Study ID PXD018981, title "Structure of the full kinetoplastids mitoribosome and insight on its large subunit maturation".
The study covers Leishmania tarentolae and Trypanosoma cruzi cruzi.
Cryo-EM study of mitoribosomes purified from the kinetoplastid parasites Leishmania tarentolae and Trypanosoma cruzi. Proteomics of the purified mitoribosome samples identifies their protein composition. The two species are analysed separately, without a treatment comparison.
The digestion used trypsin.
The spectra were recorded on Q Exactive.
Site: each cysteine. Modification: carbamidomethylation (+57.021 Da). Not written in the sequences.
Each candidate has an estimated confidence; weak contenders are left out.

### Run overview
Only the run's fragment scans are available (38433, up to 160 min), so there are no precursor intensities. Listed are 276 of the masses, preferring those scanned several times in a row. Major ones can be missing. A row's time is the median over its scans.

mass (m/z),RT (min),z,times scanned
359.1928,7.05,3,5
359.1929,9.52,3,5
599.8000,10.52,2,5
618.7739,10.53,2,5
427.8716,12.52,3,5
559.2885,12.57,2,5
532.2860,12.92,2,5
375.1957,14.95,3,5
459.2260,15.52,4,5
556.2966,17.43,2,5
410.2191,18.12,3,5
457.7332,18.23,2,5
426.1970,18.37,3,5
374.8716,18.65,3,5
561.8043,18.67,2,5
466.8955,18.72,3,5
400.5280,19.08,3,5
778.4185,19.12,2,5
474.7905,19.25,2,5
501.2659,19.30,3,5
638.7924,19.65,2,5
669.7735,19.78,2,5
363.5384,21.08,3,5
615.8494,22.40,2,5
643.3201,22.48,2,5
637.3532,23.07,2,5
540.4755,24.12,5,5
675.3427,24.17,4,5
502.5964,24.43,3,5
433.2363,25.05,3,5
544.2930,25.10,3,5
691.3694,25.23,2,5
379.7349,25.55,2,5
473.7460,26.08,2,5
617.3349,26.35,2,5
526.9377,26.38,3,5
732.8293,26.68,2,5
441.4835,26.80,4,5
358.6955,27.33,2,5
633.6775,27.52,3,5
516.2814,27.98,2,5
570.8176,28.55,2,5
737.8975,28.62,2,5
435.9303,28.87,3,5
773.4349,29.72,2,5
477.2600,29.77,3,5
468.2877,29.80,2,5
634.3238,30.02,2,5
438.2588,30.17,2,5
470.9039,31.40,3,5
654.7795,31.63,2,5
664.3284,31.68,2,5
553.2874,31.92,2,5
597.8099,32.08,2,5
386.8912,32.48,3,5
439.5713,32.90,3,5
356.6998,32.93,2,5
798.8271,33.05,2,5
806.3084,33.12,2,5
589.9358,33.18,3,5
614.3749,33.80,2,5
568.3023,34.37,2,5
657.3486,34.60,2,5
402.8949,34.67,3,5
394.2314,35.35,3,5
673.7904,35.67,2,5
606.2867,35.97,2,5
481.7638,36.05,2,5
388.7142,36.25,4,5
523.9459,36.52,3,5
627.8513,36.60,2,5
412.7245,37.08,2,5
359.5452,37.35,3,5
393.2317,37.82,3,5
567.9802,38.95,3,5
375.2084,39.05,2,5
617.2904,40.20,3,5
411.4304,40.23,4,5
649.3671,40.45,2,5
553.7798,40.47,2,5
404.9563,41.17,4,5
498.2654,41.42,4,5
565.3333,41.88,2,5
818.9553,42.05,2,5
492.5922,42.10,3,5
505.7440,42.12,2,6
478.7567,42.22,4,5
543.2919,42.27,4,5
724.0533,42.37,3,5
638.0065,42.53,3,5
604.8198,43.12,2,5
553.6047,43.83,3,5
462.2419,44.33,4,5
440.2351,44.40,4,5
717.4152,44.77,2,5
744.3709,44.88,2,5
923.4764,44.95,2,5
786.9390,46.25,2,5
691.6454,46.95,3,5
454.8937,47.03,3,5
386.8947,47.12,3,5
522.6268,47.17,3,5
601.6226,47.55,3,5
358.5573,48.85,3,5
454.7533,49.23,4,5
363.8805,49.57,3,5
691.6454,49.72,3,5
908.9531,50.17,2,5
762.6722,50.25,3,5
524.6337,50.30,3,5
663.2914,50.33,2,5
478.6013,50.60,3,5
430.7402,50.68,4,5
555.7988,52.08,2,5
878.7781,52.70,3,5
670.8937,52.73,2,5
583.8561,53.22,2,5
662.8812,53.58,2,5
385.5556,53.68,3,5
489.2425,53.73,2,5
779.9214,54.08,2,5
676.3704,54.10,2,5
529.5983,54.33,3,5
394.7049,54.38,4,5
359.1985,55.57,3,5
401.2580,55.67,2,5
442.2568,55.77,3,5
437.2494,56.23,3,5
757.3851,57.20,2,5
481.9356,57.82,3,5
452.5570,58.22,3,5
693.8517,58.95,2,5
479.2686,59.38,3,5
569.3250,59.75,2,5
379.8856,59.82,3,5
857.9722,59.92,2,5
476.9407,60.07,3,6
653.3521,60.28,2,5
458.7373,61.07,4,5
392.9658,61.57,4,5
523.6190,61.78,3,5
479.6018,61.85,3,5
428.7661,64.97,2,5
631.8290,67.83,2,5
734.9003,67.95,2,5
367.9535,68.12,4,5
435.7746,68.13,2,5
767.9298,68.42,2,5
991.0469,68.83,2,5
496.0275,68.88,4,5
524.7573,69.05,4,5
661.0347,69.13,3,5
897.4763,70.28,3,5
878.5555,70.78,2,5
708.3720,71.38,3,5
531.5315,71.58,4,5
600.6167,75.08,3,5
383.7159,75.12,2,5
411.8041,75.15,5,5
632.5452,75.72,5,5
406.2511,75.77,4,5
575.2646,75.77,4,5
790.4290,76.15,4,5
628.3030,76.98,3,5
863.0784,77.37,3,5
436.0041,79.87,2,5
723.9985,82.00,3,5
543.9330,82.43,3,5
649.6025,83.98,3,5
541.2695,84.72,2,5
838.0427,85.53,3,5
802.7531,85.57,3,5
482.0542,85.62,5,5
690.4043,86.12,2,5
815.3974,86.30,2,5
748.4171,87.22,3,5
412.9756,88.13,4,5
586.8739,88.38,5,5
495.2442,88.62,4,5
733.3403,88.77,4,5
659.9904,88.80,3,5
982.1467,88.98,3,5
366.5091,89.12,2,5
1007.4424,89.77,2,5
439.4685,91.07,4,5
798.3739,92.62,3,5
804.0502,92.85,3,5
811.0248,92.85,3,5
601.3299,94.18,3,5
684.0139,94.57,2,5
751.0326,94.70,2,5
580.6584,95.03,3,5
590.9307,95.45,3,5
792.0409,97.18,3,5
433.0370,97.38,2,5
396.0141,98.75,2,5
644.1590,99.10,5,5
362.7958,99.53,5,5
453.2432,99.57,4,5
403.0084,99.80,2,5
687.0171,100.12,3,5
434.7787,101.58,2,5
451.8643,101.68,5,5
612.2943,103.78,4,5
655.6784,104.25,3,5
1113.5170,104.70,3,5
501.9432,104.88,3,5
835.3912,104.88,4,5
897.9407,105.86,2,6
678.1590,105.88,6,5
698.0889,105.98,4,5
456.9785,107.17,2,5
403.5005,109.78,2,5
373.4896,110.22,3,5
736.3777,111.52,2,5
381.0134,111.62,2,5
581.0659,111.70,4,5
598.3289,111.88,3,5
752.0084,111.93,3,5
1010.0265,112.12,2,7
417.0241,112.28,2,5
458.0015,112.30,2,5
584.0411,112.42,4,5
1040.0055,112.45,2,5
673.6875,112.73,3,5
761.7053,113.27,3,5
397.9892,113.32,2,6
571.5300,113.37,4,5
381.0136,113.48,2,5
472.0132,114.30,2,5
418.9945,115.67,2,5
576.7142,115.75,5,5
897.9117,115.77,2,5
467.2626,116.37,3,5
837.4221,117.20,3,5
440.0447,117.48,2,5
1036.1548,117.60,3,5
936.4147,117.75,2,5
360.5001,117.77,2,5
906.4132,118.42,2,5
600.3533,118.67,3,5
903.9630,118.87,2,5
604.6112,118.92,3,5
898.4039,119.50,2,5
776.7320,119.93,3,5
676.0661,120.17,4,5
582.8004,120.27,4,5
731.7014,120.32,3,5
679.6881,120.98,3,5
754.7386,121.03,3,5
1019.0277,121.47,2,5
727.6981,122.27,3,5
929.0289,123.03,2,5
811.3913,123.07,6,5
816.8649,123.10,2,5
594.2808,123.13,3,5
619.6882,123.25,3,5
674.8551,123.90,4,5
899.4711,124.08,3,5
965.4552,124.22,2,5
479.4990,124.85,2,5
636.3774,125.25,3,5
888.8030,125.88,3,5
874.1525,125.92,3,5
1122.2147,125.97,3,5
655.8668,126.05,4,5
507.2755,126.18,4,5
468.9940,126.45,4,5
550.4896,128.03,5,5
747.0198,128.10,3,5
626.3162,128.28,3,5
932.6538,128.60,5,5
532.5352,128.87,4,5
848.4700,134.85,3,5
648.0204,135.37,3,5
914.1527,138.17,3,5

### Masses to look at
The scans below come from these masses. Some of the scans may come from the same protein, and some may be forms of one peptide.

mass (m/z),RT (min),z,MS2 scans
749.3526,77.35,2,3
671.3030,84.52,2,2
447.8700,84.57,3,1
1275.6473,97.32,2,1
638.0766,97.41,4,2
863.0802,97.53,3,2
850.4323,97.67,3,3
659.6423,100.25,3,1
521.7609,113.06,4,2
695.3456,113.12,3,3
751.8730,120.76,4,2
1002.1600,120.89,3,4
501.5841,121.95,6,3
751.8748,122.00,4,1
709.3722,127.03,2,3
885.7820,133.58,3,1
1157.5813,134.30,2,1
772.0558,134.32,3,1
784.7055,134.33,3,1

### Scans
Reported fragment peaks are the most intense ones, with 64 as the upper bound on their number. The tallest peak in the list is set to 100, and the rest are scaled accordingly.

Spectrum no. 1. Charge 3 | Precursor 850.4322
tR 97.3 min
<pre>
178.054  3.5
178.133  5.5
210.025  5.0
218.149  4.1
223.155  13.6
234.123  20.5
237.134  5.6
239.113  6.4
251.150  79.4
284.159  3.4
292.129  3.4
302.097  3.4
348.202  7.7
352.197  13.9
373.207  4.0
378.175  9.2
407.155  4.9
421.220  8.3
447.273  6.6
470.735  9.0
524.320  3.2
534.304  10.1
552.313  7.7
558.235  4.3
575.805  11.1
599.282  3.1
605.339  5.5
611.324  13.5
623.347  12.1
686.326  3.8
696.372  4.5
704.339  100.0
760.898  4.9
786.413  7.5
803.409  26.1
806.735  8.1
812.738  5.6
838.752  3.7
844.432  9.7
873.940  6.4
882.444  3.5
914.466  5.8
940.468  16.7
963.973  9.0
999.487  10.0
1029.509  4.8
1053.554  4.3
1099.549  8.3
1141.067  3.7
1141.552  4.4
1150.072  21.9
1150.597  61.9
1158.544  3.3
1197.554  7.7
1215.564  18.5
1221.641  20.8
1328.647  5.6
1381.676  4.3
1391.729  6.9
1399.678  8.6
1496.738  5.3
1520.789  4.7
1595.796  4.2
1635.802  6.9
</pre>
Fragment matches:
y6 704.339
b2 251.150
y10 1150.597
y7 803.409
y21²⁺ 1150.072
y11 1221.641
b11 1215.564
y8 940.468
b3 352.197
a2 223.155
y11²⁺ 611.324
b6 623.347
y10²⁺ 575.805
b5-H2O 534.304
y18²⁺ 999.487
precursor-H2O³⁺ 844.432
y3 378.175
y8²⁺ 470.735
y17²⁺ 963.973
b13 1399.678
y20²⁺ 1099.549
b4-H2O 421.220
b5 552.313
int. PLH 348.202
b11-H2O 1197.554
b7 786.413
y13 1391.729
y15 1635.802
int. PLHV 447.273
b16²⁺ 873.940
int. HT 239.113
b8 914.466
int. HV 237.134
y22³⁺ 812.738
b12 1328.647
b6-H2O 605.339
b14 1496.738
y14²⁺ 760.898
int. YQD 407.155
b9 1029.509
y14 1520.789
y13²⁺ 696.372
y21-NH3²⁺ 1141.552
int. PTQCA 558.235
b13-H2O 1381.676
y9 1053.554
y2 218.149
int. TSLA 373.207
y6-H2O 686.326
y21-H2O²⁺ 1141.067
y16²⁺ 882.444
int. YQ 292.129
int. DEG 302.097
b10 1158.544
a5 524.320
b11-H2O²⁺ 599.282
Assignment: LHTSLAYQDEGIAPLHVPTQCAK [firm, 99%]

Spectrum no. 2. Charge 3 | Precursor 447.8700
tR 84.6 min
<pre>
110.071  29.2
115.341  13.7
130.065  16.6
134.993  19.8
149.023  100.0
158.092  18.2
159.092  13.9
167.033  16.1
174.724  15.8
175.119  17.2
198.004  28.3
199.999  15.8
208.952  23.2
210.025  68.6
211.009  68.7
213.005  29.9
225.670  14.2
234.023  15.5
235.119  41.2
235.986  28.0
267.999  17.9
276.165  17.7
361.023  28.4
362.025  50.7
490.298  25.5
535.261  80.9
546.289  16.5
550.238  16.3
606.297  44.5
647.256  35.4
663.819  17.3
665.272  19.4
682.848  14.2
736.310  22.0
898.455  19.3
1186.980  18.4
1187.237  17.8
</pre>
Fragment matches:
y4 535.261
y5 606.297
b2 235.119
b5-H2O 647.256
immonium H 110.071
b6 736.310
b5 665.272
y1-NH3 158.092
y1 175.119
b4 550.238
immonium W 159.092
Assignment: HPWEDAASSWR [firm, 99%]

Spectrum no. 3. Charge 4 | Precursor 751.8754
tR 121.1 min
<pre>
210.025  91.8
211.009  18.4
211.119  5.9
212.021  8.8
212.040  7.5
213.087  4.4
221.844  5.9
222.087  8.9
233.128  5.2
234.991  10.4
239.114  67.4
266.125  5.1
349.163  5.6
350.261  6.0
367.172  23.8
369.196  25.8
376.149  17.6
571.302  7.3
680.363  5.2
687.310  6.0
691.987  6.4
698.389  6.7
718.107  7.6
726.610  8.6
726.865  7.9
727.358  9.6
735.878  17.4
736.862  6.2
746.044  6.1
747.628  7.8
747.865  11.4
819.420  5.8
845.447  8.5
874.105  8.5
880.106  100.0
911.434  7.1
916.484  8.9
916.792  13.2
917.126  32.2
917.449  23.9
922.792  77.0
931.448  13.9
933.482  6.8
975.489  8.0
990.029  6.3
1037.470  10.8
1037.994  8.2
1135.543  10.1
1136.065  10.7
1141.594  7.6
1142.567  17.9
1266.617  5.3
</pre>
Fragment matches:
y22³⁺ 880.106
y23³⁺ 922.792
b2 239.114
y3 369.196
b3 367.172
y19²⁺ 1142.567
y12²⁺ 735.878
y15²⁺ 931.448
y17²⁺ 1037.470
b18³⁺ 727.358
y24⁴⁺ 726.610
y12-H2O²⁺ 726.865
precursor-NH3⁴⁺ 747.628
y17³⁺ 691.987
a2 211.119
b3-H2O 349.163
int. HQ 266.125
int. PD 213.087
Assignment: THQPTRPLPDFEDVFERNVEIDGHR [good, 90%]

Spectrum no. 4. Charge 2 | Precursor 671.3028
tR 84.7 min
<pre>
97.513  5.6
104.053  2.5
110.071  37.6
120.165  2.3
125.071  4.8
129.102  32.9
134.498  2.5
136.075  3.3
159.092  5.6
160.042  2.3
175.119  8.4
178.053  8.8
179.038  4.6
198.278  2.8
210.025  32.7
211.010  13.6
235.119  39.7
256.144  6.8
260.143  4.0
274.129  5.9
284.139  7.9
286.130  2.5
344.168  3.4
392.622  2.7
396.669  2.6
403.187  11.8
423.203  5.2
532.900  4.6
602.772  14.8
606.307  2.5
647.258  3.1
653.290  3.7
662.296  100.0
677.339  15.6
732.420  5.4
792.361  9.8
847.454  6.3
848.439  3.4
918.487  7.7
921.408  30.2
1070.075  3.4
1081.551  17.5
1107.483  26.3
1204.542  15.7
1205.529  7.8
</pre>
Same neutral mass as scan 2, at another charge and at about the same time. The peaks in common include scan 2's b2, y1 and y5.
Fragment matches:
precursor-H2O²⁺ 662.296
b2 235.119
immonium H 110.071
y8 921.408
y9 1107.483
y10 1204.542
y6 677.339
y10²⁺ 602.772
b3-H2O 403.187
y7 792.361
y1 175.119
int. PW 284.139
int. PW-CO 256.144
immonium W 159.092
y2-NH3 344.168
b5-H2O 647.258
y5 606.307
Assignment: HPWEDAASSWR [firm, 99%]

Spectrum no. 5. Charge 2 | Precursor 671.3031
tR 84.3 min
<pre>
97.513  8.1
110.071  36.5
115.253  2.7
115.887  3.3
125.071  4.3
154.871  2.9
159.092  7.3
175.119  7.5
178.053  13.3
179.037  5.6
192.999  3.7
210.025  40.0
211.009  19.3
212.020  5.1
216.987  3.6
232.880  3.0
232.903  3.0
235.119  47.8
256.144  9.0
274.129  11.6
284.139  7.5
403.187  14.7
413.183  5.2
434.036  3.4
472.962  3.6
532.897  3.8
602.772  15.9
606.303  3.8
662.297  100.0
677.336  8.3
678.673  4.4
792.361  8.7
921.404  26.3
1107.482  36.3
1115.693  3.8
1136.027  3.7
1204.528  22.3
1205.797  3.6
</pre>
Same precursor as scan 4 and at about the same time. Recurring here: scan 4's y1, y5, y6, y7, y8, y9, y10 and y10²⁺.
Fragment matches:
precursor-H2O²⁺ 662.297
b2 235.119
immonium H 110.071
y9 1107.482
y8 921.404
y10 1204.528
y10²⁺ 602.772
b3-H2O 403.187
int. PW-CO 256.144
y7 792.361
y6 677.336
y1 175.119
int. PW 284.139
immonium W 159.092
int. PWE 413.183
y5 606.303
Assignment: HPWEDAASSWR [firm, 99%]

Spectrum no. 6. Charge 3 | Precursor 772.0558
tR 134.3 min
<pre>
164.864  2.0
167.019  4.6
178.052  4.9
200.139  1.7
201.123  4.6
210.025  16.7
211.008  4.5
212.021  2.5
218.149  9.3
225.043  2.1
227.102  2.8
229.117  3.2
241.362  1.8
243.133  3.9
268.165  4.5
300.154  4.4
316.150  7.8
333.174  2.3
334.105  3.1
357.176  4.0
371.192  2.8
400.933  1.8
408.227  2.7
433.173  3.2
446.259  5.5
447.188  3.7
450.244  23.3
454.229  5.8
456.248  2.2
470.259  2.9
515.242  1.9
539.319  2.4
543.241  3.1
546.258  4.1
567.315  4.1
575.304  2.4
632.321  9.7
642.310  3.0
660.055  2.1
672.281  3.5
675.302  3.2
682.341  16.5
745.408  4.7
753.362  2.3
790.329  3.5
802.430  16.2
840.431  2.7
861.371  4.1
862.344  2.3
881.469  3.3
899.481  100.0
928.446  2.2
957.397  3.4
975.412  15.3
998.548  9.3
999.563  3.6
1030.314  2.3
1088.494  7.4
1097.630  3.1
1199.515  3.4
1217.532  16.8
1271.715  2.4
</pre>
Fragment matches:
y9 899.481
y9²⁺ 450.244
b12 1217.532
y8 802.430
b10 975.412
y6 632.321
y10 998.548
y2 218.149
b3 316.150
b11 1088.494
int. PGLGE 454.229
y4 446.259
y7 745.408
b2 201.123
int. PGL 268.165
int. GLE 300.154
b5 546.258
int. PGLGEL 567.315
b8 861.371
int. GGLE 357.176
int. LE 243.133
b4 447.188
b7 790.329
b12-H2O 1199.515
b10-H2O 957.397
y9-H2O 881.469
int. VE 229.117
b6 675.302
int. SDMV 433.173
int. SDM 334.105
y11 1097.630
y5 575.304
y3 333.174
y2-H2O 200.139
Assignment: ISDMVEDAGGLEVVPGLGELDAK [firm, 99%]

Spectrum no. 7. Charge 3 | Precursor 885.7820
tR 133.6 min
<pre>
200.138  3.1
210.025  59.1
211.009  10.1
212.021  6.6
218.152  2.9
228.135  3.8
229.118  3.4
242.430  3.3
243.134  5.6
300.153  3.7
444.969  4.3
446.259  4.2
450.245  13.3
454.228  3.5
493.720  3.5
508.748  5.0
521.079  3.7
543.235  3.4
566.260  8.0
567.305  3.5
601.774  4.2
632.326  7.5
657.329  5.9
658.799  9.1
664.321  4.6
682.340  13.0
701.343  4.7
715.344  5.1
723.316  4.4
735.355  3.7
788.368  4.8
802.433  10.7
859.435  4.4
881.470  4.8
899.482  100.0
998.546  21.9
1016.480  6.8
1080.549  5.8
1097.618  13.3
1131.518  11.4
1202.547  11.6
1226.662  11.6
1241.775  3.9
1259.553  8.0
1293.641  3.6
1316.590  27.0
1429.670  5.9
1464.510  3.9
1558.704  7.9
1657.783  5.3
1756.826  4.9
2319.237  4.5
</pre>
Relative to scan 6, this peptide measures about 341.18 Da heavier. Recurring here: scan 6's y2, y4, y6, y8, y9, y9²⁺, y10 and y11. Moved by the same mass: that scan's b3 to 657.329 (b6 here), b4 to 788.368 (b7 here), b6 to 1016.480 (b9 here), b7 to 1131.518 (b10 here), b8 to 1202.547 (b11 here).
Fragment matches:
y9 899.482
b13 1316.590
y10 998.546
y11 1097.618
y9²⁺ 450.245
y12 1226.662
b11 1202.547
b10 1131.518
y8 802.433
b13²⁺ 658.799
b10²⁺ 566.260
b12 1259.553
b15 1558.704
y6 632.326
b9 1016.480
b14 1429.670
b6 657.329
int. LE 243.134
b16 1657.783
b14²⁺ 715.344
b9²⁺ 508.748
b17 1756.826
y9-H2O 881.470
b7 788.368
y4 446.259
b11²⁺ 601.774
int. GGL 228.135
int. GLE 300.153
int. PGLGE 454.228
int. VE 229.118
y2-H2O 200.138
y2 218.152
Assignment: ANRISDMVEDAGGLEVVPGLGELDAK [firm, 99%]

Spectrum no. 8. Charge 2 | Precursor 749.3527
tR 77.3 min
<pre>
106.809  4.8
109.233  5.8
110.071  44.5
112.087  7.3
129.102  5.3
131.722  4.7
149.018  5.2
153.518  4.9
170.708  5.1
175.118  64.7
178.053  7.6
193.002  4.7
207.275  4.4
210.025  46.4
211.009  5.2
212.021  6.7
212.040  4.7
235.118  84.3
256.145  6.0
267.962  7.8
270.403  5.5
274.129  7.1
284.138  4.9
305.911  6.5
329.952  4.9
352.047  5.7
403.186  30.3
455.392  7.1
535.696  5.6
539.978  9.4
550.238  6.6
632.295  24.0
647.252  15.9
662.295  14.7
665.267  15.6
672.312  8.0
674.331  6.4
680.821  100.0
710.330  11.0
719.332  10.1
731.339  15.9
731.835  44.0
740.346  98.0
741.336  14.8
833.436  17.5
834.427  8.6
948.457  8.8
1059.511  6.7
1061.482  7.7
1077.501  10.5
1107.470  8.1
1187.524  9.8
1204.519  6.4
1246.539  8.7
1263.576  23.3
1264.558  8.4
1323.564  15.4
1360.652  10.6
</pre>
Compared with scan 5, this peptide measures about 156.10 Da heavier. Recurring here: that scan's b2 and y1. Shifted by that mass: scan 5's y6 to 833.436 (y7 here), y7 to 948.457 (y8 here), y8 to 1077.501 (y9 here), y9 to 1263.576 (y10 here), y10 to 1360.652 (y11 here).
Fragment matches:
y11²⁺ 680.821
precursor-H2O²⁺ 740.346
b2 235.118
y1 175.118
immonium H 110.071
b3-H2O 403.186
y10²⁺ 632.295
y10 1263.576
y7 833.436
b5-H2O 647.252
b5 665.267
b11 1323.564
b11²⁺ 662.295
y11 1360.652
y9 1077.501
y8 948.457
y10-NH3 1246.539
y11-NH3²⁺ 672.312
immonium R-NH3 112.087
b4 550.238
y5-NH3 674.331
int. PW-CO 256.145
int. PW 284.138
Assignment: HPWEDAASSWRR [firm, 99%]

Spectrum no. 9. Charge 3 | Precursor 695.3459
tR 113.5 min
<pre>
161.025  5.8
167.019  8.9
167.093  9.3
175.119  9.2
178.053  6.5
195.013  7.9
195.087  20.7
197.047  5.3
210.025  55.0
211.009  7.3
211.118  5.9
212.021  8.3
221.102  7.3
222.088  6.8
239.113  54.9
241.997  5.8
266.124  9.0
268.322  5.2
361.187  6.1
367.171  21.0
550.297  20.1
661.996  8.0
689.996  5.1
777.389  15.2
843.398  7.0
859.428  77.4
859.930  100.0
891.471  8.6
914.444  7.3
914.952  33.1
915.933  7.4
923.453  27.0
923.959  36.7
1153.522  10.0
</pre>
Fragment matches:
y14²⁺ 13C 859.930
y14²⁺ 859.428
b2 239.113
y15²⁺ 13C 923.959
y15-NH3²⁺ 914.952
y15²⁺ 923.453
b3 367.171
y4 550.297
y9 1153.522
y1 175.119
int. HQ 266.124
b2-H2O 221.102
y15-H2O²⁺ 914.444
b6²⁺ 361.187
a2 211.118
Assignment: THQPTRPLPDFEDVFER [good, 90%]

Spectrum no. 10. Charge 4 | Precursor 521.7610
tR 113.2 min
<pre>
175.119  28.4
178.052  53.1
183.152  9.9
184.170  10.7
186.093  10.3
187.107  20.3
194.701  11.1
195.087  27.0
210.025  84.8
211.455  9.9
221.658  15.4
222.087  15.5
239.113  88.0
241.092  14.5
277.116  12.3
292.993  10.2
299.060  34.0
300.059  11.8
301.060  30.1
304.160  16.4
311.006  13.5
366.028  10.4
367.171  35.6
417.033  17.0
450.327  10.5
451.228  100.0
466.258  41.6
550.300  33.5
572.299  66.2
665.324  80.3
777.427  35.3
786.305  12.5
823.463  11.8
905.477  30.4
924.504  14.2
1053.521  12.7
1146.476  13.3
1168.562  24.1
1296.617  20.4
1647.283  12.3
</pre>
Same neutral mass as scan 9, in a different charge state and at about the same time. Shared peaks include scan 9's b2, b3, y1 and y4.
Fragment matches:
y3 451.228
b2 239.113
y5 665.324
b10²⁺ 572.299
b8²⁺ 466.258
b3 367.171
y4 550.300
y1 175.119
y2 304.160
int. FE 277.116
Assignment: THQPTRPLPDFEDVFER [firm, 99%]

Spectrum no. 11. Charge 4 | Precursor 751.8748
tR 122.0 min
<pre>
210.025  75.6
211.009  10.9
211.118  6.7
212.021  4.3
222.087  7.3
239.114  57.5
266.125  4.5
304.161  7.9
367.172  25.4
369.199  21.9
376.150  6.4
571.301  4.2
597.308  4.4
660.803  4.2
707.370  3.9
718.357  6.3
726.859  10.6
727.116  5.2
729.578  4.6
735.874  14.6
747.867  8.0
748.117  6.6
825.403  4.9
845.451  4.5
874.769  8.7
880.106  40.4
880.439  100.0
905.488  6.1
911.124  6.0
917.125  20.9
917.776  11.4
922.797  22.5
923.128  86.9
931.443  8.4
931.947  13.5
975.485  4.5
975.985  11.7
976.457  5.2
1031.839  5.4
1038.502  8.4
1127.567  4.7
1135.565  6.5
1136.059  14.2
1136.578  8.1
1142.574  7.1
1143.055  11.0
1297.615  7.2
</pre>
Same precursor as scan 3. Shared peaks include scan 3's b2, b3, y3, y12²⁺, y15²⁺, y22³⁺ and y23³⁺.
Fragment matches:
y22³⁺ 13C 880.439
b2 239.114
y22³⁺ 880.106
b3 367.172
y23³⁺ 922.797
y3 369.199
y12²⁺ 735.874
y15²⁺ 13C 931.947
y15²⁺ 931.443
a2 211.118
y5 597.308
Assignment: THQPTRPLPDFEDVFERNVEIDGHR [good, 90%]

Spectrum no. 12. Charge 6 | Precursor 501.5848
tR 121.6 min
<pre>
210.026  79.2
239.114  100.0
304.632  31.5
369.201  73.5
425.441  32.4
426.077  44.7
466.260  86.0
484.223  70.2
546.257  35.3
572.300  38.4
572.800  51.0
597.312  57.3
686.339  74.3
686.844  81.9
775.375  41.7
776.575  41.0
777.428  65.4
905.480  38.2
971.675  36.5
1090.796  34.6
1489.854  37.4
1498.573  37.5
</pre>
The same neutral mass as scan 11, at another charge and at about the same time. Recurring here: that scan's b2, y3 and y5.
Fragment matches:
b2 239.114
b8²⁺ 466.260
y11²⁺ 13C 686.844
y11²⁺ 686.339
y3 369.201
y4 484.223
y5 597.312
b10²⁺ 13C 572.800
b10²⁺ 572.300
Assignment: THQPTRPLPDFEDVFERNVEIDGHR [good, 90%]

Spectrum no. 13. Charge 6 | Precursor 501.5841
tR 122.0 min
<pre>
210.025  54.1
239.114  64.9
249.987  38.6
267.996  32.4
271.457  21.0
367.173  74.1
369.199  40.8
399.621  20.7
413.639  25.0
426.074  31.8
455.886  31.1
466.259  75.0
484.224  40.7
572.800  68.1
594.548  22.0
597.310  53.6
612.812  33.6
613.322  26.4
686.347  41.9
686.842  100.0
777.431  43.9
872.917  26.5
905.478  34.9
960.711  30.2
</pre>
Same precursor as scan 12 and at about the same time. Shared peaks include that scan's b2, b8²⁺, y3, y4, y5 and y11²⁺.
Fragment matches:
b8²⁺ 466.259
b3 367.173
b2 239.114
y5 597.310
y11²⁺ 686.347
y3 369.199
y4 484.224
y10²⁺ 612.812
Assignment: THQPTRPLPDFEDVFERNVEIDGHR [good, 90%]

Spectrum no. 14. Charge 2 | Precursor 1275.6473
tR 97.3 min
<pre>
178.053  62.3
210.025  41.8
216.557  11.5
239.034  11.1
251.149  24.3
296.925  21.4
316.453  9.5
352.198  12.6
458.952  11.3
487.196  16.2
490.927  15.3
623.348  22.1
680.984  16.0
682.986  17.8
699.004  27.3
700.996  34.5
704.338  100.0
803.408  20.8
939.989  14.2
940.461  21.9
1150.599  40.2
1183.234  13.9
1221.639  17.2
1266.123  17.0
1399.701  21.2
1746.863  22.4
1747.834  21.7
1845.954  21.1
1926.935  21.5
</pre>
Fragment matches:
y6 704.338
y10 1150.599
b2 251.149
b16 1746.863
b6 623.348
y8 940.461
y17 1926.935
b13 1399.701
b17 1845.954
y7 803.408
y11 1221.639
precursor-H2O²⁺ 1266.123
int. PTQC 487.196
b3 352.198
Assignment: LHTSLAYQDEGIAPLHVPTQCAK at M+1 [good, 90%]

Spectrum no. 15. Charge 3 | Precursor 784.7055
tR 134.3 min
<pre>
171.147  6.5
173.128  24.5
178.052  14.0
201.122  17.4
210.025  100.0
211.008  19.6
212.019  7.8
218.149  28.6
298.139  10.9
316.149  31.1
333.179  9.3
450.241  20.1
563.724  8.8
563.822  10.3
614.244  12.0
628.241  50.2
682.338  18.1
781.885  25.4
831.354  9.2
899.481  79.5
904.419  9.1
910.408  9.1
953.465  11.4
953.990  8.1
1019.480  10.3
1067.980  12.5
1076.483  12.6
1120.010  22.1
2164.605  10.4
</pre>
Fragment matches:
y9 899.481
b3 316.149
y2 218.149
y16²⁺ 781.885
a2 173.128
y22²⁺ 1120.010
y9²⁺ 450.241
b2 201.122
y21²⁺ 1076.483
y21-NH3²⁺ 1067.980
y19²⁺ 953.465
b3-H2O 298.139
y3 333.179
Assignment: ISDMVEDAGGLEVVPGLGELDAK + a potassium ion in place of a proton (+37.956 Da) (site open) [tentative, 40%]

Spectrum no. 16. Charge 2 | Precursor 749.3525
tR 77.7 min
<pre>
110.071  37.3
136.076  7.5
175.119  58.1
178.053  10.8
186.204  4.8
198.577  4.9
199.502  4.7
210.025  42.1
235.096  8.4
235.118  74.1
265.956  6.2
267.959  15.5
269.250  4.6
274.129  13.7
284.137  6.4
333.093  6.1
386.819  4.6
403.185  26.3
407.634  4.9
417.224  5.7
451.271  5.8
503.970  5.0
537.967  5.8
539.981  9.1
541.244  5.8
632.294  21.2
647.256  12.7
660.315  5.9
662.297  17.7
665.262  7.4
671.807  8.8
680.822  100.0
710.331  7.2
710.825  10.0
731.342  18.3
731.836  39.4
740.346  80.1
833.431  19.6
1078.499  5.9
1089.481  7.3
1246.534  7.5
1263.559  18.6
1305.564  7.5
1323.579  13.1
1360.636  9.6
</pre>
The same precursor as scan 8 and at about the same time. Recurring here: that scan's b5, b11, b11²⁺, y1, y7, y10²⁺, y11 and y11²⁺.
Fragment matches:
y11²⁺ 680.822
precursor-H2O²⁺ 740.346
b2 235.118
y1 175.119
immonium H 110.071
b3-H2O 403.185
y10²⁺ 632.294
y7 833.431
b11²⁺ 662.297
b11 1323.579
b5-H2O 647.256
y11 1360.636
y11-H2O²⁺ 671.807
b11-H2O 1305.564
b5 665.262
int. PW 284.137
y7²⁺ 417.224
Assignment: HPWEDAASSWRR [good, 90%]

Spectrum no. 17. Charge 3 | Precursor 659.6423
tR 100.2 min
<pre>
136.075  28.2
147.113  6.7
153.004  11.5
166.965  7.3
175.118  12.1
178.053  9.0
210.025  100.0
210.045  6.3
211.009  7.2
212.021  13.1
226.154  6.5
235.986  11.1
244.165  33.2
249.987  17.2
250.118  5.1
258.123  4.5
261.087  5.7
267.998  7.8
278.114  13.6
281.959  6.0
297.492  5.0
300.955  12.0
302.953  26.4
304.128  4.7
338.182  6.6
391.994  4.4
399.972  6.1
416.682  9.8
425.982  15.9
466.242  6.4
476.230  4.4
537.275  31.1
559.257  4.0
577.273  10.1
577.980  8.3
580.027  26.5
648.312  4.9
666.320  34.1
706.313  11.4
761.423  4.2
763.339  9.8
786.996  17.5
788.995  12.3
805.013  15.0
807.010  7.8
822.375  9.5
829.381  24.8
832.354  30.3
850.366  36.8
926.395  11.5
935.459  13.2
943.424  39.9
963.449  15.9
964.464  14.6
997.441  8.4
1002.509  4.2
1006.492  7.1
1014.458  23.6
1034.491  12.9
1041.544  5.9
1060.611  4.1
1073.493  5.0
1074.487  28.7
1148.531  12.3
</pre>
Fragment matches:
y7 943.424
b8 850.366
y5 666.320
y4 537.275
b8-H2O 832.354
immonium Y 136.075
y6 829.381
y8 1014.458
b9 963.449
int. NY 278.114
a9 935.459
b10 1034.491
b11 1148.531
y1 175.118
y7-NH3 926.395
b6 706.313
b5 577.273
b8-H2O²⁺ 416.682
b7 763.339
a8 822.375
y8-NH3 997.441
a10 1006.492
y2 338.182
y3 466.242
int. NY-CO 250.118
y5-H2O 648.312
b4 476.230
b5-H2O 559.257
Assignment: RDGFTEGSLANYEAQYR [firm, 99%]

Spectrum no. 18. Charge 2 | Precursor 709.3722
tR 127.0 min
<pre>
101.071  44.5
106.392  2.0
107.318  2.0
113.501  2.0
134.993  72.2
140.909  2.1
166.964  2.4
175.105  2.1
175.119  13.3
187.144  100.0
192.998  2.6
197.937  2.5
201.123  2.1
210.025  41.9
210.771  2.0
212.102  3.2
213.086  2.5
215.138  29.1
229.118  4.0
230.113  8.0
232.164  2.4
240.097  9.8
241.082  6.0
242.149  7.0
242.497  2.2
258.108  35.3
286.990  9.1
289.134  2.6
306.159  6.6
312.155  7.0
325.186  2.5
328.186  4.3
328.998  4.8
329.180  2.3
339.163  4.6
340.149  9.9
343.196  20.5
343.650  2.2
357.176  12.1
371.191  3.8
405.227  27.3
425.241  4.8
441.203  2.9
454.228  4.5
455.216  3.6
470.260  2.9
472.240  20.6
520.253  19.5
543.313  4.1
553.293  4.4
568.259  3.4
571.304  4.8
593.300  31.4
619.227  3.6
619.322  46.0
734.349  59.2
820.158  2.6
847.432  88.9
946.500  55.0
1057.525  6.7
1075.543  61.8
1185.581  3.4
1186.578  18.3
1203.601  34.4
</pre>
Fragment matches:
a2 187.144
y7 847.432
y9 1075.543
y6 734.349
y8 946.500
y5 619.322
immonium Q 101.071
int. QE 258.108
y10 1203.601
y10-H2O²⁺ 593.300
b2 215.138
y3 405.227
b4 472.240
b3 343.196
y4 520.253
y10-NH3 1186.578
y1 175.119
int. QEV 357.176
int. QE-H2O 240.097
int. QE-CO 230.113
int. LQ 242.149
y9-H2O 1057.525
y2 306.159
b5 571.304
int. QEV-H2O 339.163
b4-H2O 454.228
b5-H2O 553.293
int. VLD 328.186
a5 543.313
int. EV 229.118
int. LQE 371.191
b4-NH3 455.216
y10-H2O 1185.581
int. LQEV 470.260
y2-NH3 289.134
b3-H2O 325.186
int. EV-CO 201.123
Assignment: TLQEVLDVDVMR [firm, 99%]

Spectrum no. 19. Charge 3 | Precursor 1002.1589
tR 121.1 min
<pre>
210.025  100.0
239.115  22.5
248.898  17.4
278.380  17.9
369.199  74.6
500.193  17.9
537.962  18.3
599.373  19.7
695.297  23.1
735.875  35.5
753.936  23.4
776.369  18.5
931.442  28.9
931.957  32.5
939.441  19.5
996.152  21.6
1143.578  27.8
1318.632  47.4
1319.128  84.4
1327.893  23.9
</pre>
The same neutral mass as scan 11, at another charge. The peaks in common include that scan's b2, y3, y12²⁺ and y15²⁺.
Fragment matches:
b22²⁺ 13C 1319.128
y3 369.199
b22²⁺ 1318.632
y12²⁺ 735.875
y15²⁺ 931.442
b10 1143.578
b2 239.115
precursor-H2O³⁺ 996.152
Assignment: THQPTRPLPDFEDVFERNVEIDGHR [tentative, 60%]

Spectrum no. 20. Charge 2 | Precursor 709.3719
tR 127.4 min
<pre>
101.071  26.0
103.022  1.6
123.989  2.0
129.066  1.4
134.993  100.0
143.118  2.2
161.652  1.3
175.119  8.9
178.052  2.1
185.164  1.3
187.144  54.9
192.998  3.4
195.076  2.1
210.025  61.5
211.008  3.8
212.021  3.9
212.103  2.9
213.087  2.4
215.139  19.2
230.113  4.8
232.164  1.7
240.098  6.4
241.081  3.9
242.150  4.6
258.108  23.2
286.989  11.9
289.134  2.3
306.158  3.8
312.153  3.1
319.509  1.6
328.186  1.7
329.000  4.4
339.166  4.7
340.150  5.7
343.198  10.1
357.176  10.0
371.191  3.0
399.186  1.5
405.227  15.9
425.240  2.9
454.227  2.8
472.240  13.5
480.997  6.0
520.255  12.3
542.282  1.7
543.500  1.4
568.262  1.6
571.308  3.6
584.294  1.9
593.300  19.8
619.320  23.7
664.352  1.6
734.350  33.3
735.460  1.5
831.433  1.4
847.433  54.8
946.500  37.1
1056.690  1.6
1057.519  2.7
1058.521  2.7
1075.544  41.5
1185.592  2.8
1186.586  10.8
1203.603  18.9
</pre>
The same precursor as scan 18 and at about the same time. Recurring here: scan 18's y3, y4, y5, y6, y7, y8, y9 and y10.
Fragment matches:
a2 187.144
y7 847.433
y9 1075.544
y8 946.500
y6 734.350
immonium Q 101.071
y5 619.320
int. QE 258.108
y10-H2O²⁺ 593.300
b2 215.139
y10 1203.603
y3 405.227
b4 472.240
y4 520.255
y10-NH3 1186.586
b3 343.198
int. QEV 357.176
y1 175.119
int. QE-H2O 240.098
int. QE-CO 230.113
int. QEV-H2O 339.166
int. LQ 242.150
y2 306.158
b5 571.308
int. LQE 371.191
b4-H2O 454.227
y10-H2O 1185.592
y9-NH3 1058.521
y2-NH3 289.134
int. VLD 328.186
Assignment: TLQEVLDVDVMR [firm, 99%]

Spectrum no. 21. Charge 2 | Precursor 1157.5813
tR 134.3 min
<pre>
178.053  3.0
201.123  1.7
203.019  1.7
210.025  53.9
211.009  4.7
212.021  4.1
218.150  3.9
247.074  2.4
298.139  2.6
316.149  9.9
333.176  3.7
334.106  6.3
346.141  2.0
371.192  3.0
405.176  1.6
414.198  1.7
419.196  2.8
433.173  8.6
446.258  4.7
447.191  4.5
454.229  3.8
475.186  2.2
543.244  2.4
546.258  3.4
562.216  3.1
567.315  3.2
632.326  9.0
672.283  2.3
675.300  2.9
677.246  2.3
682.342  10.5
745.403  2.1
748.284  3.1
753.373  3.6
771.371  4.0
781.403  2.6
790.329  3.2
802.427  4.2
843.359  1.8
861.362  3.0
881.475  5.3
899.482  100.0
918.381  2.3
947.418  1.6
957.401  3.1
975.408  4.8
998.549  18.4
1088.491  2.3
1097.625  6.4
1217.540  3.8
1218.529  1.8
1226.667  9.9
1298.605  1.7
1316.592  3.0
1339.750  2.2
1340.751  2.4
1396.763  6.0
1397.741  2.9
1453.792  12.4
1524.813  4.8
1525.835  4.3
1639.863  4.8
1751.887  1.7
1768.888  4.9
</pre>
The same neutral mass as scan 6, at another charge and at about the same time. Shared peaks include that scan's y3, y4, y6, y7, y8, y9, y10 and y11.
Fragment matches:
y9 899.482
y10 998.549
y15 1453.792
b3 316.149
y12 1226.667
y6 632.326
int. SDMV 433.173
y11 1097.625
int. SDM 334.106
y14 1396.763
y9-H2O 881.475
y18 1768.888
b10 975.408
y17 1639.863
y16 1524.813
y4 446.258
b4 447.191
y8 802.427
y2 218.150
b12 1217.540
int. PGLGE 454.229
y3 333.176
b5 546.258
b7 790.329
int. PGLGEL 567.315
b10-H2O 957.401
b8 861.362
b13 1316.592
b6 675.300
a4 419.196
b3-H2O 298.139
y13 13C 1340.751
int. DM 247.074
b9 918.381
b11 1088.491
y13 1339.750
int. DMVE 475.186
y7 745.403
int. DMV 346.141
b8-H2O 843.359
b2 201.123
y18-NH3 1751.887
b13-H2O 1298.605
a10 947.418
Assignment: ISDMVEDAGGLEVVPGLGELDAK [firm, 99%]

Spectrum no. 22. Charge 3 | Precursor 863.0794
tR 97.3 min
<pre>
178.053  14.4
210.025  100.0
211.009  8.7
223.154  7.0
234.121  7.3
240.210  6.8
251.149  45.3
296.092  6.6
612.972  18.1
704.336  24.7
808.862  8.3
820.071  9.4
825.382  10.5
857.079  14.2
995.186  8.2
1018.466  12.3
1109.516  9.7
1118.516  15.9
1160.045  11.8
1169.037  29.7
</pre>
Fragment matches:
b2 251.149
y21²⁺ 1169.037
y6 704.336
y20²⁺ 1118.516
precursor-H2O³⁺ 857.079
y18²⁺ 1018.466
y21-H2O²⁺ 1160.045
y22³⁺ 825.382
y20-H2O²⁺ 1109.516
a2 223.154
Assignment: LHTSLAYQDEGIAPLHVPTQCAK and a calcium ion in place of two protons (+37.947 Da), position not fixed by the fragments [tentative, 40%]

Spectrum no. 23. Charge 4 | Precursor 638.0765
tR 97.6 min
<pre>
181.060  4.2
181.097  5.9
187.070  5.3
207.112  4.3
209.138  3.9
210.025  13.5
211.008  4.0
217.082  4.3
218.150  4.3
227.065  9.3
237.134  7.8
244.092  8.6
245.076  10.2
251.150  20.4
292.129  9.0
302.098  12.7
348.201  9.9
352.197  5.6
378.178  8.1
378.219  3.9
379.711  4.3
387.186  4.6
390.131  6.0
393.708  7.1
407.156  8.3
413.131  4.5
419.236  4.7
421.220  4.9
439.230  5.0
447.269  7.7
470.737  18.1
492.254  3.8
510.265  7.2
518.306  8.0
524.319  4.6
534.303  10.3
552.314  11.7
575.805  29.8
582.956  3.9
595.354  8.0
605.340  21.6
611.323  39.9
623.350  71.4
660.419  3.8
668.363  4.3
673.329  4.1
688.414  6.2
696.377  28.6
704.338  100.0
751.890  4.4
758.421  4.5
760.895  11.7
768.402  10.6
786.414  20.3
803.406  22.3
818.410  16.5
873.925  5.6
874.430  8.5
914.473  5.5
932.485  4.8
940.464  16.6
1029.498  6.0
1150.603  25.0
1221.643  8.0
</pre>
Same neutral mass as scan 1, in a different charge state and at about the same time. Recurring here: scan 1's y8, y8²⁺, y10, y10²⁺, y11, y11²⁺, y13²⁺ and y14²⁺.
Fragment matches:
y6 704.338
b6 623.350
y11²⁺ 611.323
y10²⁺ 575.805
y13²⁺ 696.377
y10 1150.603
y7 803.406
b6-H2O 605.340
b2 251.150
b7 786.414
y8²⁺ 470.737
y8 940.464
y15²⁺ 818.410
int. DEG 302.098
b5 552.314
y14²⁺ 760.895
b7-H2O 768.402
b5-H2O 534.303
int. DE 245.076
int. PLH 348.201
int. DE-H2O 227.065
int. YQ 292.129
int. QD 244.092
y16-NH3²⁺ 13C 874.430
int. YQD 407.156
y3 378.178
a6 595.354
y11 1221.643
int. HV 237.134
int. PLHV 447.269
b7²⁺ 393.708
b9 1029.498
b3 352.197
y16-NH3²⁺ 873.925
b8 914.473
int. EG 187.070
b4 439.230
b4-H2O 421.220
int. APLH 419.236
a5 524.319
a7 758.421
y14-H2O²⁺ 751.890
int. DE-CO 217.082
y2 218.150
int. HV-CO 209.138
Assignment: LHTSLAYQDEGIAPLHVPTQCAK [firm, 99%]

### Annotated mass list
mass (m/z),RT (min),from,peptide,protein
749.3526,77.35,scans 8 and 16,HPWEDAASSWRR,Enoyl-CoA hydratase/isomerase domain-containing protein (A0A2V2WJM7)
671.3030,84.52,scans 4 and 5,HPWEDAASSWR,Enoyl-CoA hydratase/isomerase domain-containing protein (A0A2V2WJM7)
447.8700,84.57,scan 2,HPWEDAASSWR,Enoyl-CoA hydratase/isomerase domain-containing protein (A0A2V2WJM7)
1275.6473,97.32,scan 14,LHTSLAYQDEGIAPLHVPTQCAK at M+1,Enoyl-CoA hydratase/isomerase domain-containing protein (A0A2V2WJM7)
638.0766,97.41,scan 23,LHTSLAYQDEGIAPLHVPTQCAK,Enoyl-CoA hydratase/isomerase domain-containing protein (A0A2V2WJM7)
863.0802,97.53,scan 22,"LHTSLAYQDEGIAPLHVPTQCAK, carrying a calcium ion in place of two protons (+37.947 Da) at an undetermined site (only a guess)","Enoyl-CoA hydratase/isomerase domain-containing protein (A0A2V2WJM7), if the peptide is right"
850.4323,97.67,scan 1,LHTSLAYQDEGIAPLHVPTQCAK,Enoyl-CoA hydratase/isomerase domain-containing protein (A0A2V2WJM7)
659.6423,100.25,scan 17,RDGFTEGSLANYEAQYR,Enoyl-CoA hydratase/isomerase domain-containing protein (A0A2V2WJM7)
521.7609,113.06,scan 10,THQPTRPLPDFEDVFER,Enoyl-CoA hydratase/isomerase domain-containing protein (A0A2V2WJM7)
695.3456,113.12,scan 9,THQPTRPLPDFEDVFER,Enoyl-CoA hydratase/isomerase domain-containing protein (A0A2V2WJM7)
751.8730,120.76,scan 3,THQPTRPLPDFEDVFERNVEIDGHR,Enoyl-CoA hydratase/isomerase domain-containing protein (A0A2V2WJM7)
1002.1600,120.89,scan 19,THQPTRPLPDFEDVFERNVEIDGHR (uncertain),"Enoyl-CoA hydratase/isomerase domain-containing protein (A0A2V2WJM7), if the peptide is right"
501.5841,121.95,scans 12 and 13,THQPTRPLPDFEDVFERNVEIDGHR,Enoyl-CoA hydratase/isomerase domain-containing protein (A0A2V2WJM7)
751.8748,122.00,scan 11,THQPTRPLPDFEDVFERNVEIDGHR,Enoyl-CoA hydratase/isomerase domain-containing protein (A0A2V2WJM7)
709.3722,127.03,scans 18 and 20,TLQEVLDVDVMR,Enoyl-CoA hydratase/isomerase domain-containing protein (A0A2V2WJM7)
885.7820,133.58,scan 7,ANRISDMVEDAGGLEVVPGLGELDAK,Enoyl-CoA hydratase/isomerase domain-containing protein (A0A2V2WJM7)
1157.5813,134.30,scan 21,ISDMVEDAGGLEVVPGLGELDAK,Enoyl-CoA hydratase/isomerase domain-containing protein (A0A2V2WJM7)
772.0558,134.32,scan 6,ISDMVEDAGGLEVVPGLGELDAK,Enoyl-CoA hydratase/isomerase domain-containing protein (A0A2V2WJM7)
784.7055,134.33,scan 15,ISDMVEDAGGLEVVPGLGELDAK with a potassium ion in place of a proton (+37.956 Da); the site is not settled (only a guess),"Enoyl-CoA hydratase/isomerase domain-containing protein (A0A2V2WJM7), if the peptide is right"

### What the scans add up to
- Scans 1, 2, 3, 4, 5, 6, 7, 8, 9, 10, 11, 12, 13, 14, 16, 17, 18, 20, 21 and 23: 9 peptides of Enoyl-CoA hydratase/isomerase domain-containing protein (C3747_85g224, A0A2V2WJM7, Trypanosoma cruzi). These scans cover residues 863-887, 898-958 and 984-1011 of its 1181 residues. Scans 15, 19 and 22 may belong here too.